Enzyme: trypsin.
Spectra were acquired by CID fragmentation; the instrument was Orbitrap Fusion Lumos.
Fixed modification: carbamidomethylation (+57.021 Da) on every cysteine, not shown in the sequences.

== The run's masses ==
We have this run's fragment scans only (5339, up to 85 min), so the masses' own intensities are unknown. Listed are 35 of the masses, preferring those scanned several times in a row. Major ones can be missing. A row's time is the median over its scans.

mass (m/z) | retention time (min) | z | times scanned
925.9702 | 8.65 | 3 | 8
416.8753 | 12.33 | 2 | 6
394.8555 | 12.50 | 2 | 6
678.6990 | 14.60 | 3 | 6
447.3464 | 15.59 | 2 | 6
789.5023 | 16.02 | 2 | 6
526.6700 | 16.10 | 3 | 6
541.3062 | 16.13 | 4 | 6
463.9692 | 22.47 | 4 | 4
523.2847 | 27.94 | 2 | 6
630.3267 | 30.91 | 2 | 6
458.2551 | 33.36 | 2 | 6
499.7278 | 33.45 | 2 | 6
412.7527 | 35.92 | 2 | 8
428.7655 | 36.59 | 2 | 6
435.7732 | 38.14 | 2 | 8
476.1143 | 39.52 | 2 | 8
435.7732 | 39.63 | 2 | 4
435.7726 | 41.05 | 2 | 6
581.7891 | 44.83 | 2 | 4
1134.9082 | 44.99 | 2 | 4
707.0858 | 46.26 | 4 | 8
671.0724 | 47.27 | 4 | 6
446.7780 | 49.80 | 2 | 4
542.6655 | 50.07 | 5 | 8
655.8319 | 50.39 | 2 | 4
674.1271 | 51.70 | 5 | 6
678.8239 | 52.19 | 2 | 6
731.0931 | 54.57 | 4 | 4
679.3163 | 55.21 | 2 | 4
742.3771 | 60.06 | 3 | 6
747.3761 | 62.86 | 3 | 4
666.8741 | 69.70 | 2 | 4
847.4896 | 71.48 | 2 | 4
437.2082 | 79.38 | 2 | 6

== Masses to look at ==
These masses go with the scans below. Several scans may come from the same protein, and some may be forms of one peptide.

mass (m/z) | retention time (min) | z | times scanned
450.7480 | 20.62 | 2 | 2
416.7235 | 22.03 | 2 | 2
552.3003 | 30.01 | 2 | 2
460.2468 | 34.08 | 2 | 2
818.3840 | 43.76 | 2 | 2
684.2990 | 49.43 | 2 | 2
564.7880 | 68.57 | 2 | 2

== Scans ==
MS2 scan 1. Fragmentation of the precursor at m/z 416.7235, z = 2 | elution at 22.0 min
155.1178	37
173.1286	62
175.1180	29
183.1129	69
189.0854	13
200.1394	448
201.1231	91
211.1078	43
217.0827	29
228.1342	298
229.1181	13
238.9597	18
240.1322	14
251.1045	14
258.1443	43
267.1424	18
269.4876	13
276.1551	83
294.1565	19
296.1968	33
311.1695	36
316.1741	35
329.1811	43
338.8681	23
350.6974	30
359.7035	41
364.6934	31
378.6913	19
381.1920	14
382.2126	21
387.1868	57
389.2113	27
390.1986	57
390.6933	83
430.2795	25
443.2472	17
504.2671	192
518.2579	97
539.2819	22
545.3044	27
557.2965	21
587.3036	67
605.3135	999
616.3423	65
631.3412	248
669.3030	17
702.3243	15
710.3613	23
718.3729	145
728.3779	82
Candidates, best first:
1. NLTVQ(deam)EK	strong
Peaks accounted for:
mz,ion
173.13,internal-TV-CO
183.11,internal-TV-H2O
200.14,a2
201.12,internal-TV
211.11,b2-NH3
228.13,b2
229.12,internal-VQ(deam)
258.14,y2-H2O
276.16,y2
294.16,y5-H2O(2+)
311.17,b3-H2O
329.18,b3
350.70,y6-H2O(2+)
359.70,y6(2+)
387.19,y3-H2O
443.25,internal-LTVQ(deam)
504.27,y4
539.28,b5-H2O
557.30,b5
587.30,y5-H2O
605.31,y5
669.30,b6-NH3

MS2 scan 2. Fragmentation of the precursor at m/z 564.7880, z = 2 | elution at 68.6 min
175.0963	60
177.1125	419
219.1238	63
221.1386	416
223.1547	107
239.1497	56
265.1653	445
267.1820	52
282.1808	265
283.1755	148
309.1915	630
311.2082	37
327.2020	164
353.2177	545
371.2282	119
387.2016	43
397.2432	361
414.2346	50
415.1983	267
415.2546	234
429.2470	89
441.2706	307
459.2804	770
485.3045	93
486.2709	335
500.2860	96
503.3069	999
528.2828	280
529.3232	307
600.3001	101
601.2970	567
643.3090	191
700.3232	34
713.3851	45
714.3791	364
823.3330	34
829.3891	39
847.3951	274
Candidates, best first:
1. ED(me)RLDVDPR	weak
2. E(me)DRLDVDPR	very weak
3. EDR(me)LDVDPR	very weak
The site of the modification is ambiguous.
Peaks accounted for, taking the likeliest candidate:
mz,ion
387.20,y3
415.20,b3
486.27,y4
500.29,a4
528.28,b4
601.30,y5
643.31,b5
714.38,y6

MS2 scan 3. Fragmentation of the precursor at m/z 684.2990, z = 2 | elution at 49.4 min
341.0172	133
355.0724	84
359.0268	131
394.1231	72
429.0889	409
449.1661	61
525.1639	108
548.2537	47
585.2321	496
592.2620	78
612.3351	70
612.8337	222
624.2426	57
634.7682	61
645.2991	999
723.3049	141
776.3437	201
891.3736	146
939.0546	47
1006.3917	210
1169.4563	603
Candidates, best first:
1. VVYDDMPSYAAH	very strong
Peaks accounted for:
mz,ion
394.12,internal-YDD
525.16,internal-YDDM
548.25,y5
585.23,y10(2+)
592.26,b5
634.77,y11(2+)
645.30,y6
723.30,b6
776.34,y7
891.37,y8
1006.39,y9
1169.46,y10

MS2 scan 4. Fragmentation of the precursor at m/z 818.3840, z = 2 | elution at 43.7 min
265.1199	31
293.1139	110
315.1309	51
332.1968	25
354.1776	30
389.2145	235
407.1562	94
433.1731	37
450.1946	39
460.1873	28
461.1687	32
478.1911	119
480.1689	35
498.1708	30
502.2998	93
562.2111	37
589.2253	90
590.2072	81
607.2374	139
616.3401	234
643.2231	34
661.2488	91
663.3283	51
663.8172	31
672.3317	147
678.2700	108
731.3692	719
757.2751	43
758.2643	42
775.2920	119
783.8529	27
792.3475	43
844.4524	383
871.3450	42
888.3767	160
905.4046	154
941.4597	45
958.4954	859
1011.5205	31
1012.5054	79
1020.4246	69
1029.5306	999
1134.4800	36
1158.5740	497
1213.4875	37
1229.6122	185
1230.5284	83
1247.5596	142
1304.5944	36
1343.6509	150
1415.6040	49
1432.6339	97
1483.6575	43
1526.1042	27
Candidates, best first: unidentified

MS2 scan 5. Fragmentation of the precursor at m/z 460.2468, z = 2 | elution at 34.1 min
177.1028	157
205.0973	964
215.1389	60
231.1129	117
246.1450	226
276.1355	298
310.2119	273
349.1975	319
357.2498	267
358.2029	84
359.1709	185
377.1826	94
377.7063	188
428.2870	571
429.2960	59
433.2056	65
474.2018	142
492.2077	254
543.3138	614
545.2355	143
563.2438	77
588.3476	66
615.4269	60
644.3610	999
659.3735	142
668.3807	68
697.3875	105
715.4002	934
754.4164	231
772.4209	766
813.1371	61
Candidates, best first:
1. FGATDAPLK	very strong
Peaks accounted for:
mz,ion
177.10,a2
205.10,b2
276.14,b3
349.20,y7-H2O(2+)
357.25,y3
358.20,y7(2+)
359.17,b4-H2O
377.18,b4
377.71,y8-H2O(2+)
428.29,y4
474.20,b5-H2O
492.21,b5
543.31,y5
545.24,b6-H2O
563.24,b6
644.36,y6
697.39,y7-H2O
715.40,y7
754.42,y8-H2O
772.42,y8

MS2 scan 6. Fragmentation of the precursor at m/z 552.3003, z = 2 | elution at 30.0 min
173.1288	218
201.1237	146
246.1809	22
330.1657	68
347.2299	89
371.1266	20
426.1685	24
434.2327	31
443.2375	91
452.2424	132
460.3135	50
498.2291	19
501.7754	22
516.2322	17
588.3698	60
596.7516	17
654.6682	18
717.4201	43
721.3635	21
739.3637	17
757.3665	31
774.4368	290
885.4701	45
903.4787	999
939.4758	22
Candidates, best first:
1. TVEGEQLTVK	very strong
Peaks accounted for:
mz,ion
173.13,a2
201.12,b2
246.18,y2
330.17,b3
347.23,y3
443.24,y8-H2O(2+)
452.24,y8(2+)
460.31,y4
501.78,y9(2+)
516.23,b5
588.37,y5
717.42,y6
739.36,b7-H2O
757.37,b7
774.44,y7
885.47,y8-H2O
903.48,y8
939.48,b9-H2O

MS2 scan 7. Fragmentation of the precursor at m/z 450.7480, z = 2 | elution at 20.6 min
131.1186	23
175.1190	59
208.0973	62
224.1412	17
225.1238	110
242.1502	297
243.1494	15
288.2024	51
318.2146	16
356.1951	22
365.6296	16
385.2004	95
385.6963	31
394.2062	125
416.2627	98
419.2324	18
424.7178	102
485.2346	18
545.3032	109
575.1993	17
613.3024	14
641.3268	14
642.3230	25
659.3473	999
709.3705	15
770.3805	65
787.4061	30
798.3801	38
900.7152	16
Candidates, best first:
1. LQDQQLR	moderate
2. QLDQQLR	very weak
These differ by one swap of neighbours.
Peaks accounted for, taking the likeliest candidate:
mz,ion
175.12,y1
224.14,b2-H2O
225.12,b2-NH3
242.15,b2
288.20,y2
385.20,y6-H2O(2+)
385.70,y6-NH3(2+)
394.21,y6(2+)
416.26,y3
485.23,b4
642.32,y5-NH3
659.35,y5
770.38,y6-NH3
787.41,y6

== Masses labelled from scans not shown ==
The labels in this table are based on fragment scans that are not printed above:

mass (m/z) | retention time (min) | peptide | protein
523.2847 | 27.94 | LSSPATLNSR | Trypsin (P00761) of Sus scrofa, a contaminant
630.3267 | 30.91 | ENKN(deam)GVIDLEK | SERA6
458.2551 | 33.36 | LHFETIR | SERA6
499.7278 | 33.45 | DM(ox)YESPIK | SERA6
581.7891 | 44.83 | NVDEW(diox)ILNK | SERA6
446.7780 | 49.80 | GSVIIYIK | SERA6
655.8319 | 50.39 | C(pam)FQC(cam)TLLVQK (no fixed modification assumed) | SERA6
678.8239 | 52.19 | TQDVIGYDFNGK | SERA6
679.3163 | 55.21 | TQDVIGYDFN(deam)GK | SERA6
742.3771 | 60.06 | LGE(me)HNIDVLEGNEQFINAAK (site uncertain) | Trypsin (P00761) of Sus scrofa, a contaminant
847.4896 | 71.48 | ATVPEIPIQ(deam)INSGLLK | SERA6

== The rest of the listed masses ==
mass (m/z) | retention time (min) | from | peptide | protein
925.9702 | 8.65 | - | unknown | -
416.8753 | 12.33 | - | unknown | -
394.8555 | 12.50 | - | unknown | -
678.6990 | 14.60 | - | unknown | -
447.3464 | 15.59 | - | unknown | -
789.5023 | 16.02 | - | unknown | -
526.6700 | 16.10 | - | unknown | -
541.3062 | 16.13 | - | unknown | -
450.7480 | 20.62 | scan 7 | LQDQQLR (uncertain) | -
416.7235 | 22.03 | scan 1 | NLTVQ(deam)EK | -
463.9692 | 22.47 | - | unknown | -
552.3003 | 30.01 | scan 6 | TVEGEQLTVK | -
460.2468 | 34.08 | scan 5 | FGATDAPLK | -
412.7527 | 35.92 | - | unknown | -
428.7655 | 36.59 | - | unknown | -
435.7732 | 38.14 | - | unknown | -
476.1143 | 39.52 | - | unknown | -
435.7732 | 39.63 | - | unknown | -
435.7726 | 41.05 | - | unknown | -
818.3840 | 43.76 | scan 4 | unknown | -
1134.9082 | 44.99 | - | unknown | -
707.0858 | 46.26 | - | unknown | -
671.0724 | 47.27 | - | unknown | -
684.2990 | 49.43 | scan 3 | VVYDDMPSYAAH | -
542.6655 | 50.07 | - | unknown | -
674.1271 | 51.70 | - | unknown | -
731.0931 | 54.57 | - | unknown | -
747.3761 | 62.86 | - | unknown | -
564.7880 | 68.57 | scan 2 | ED(me)RLDVDPR (site uncertain) | -
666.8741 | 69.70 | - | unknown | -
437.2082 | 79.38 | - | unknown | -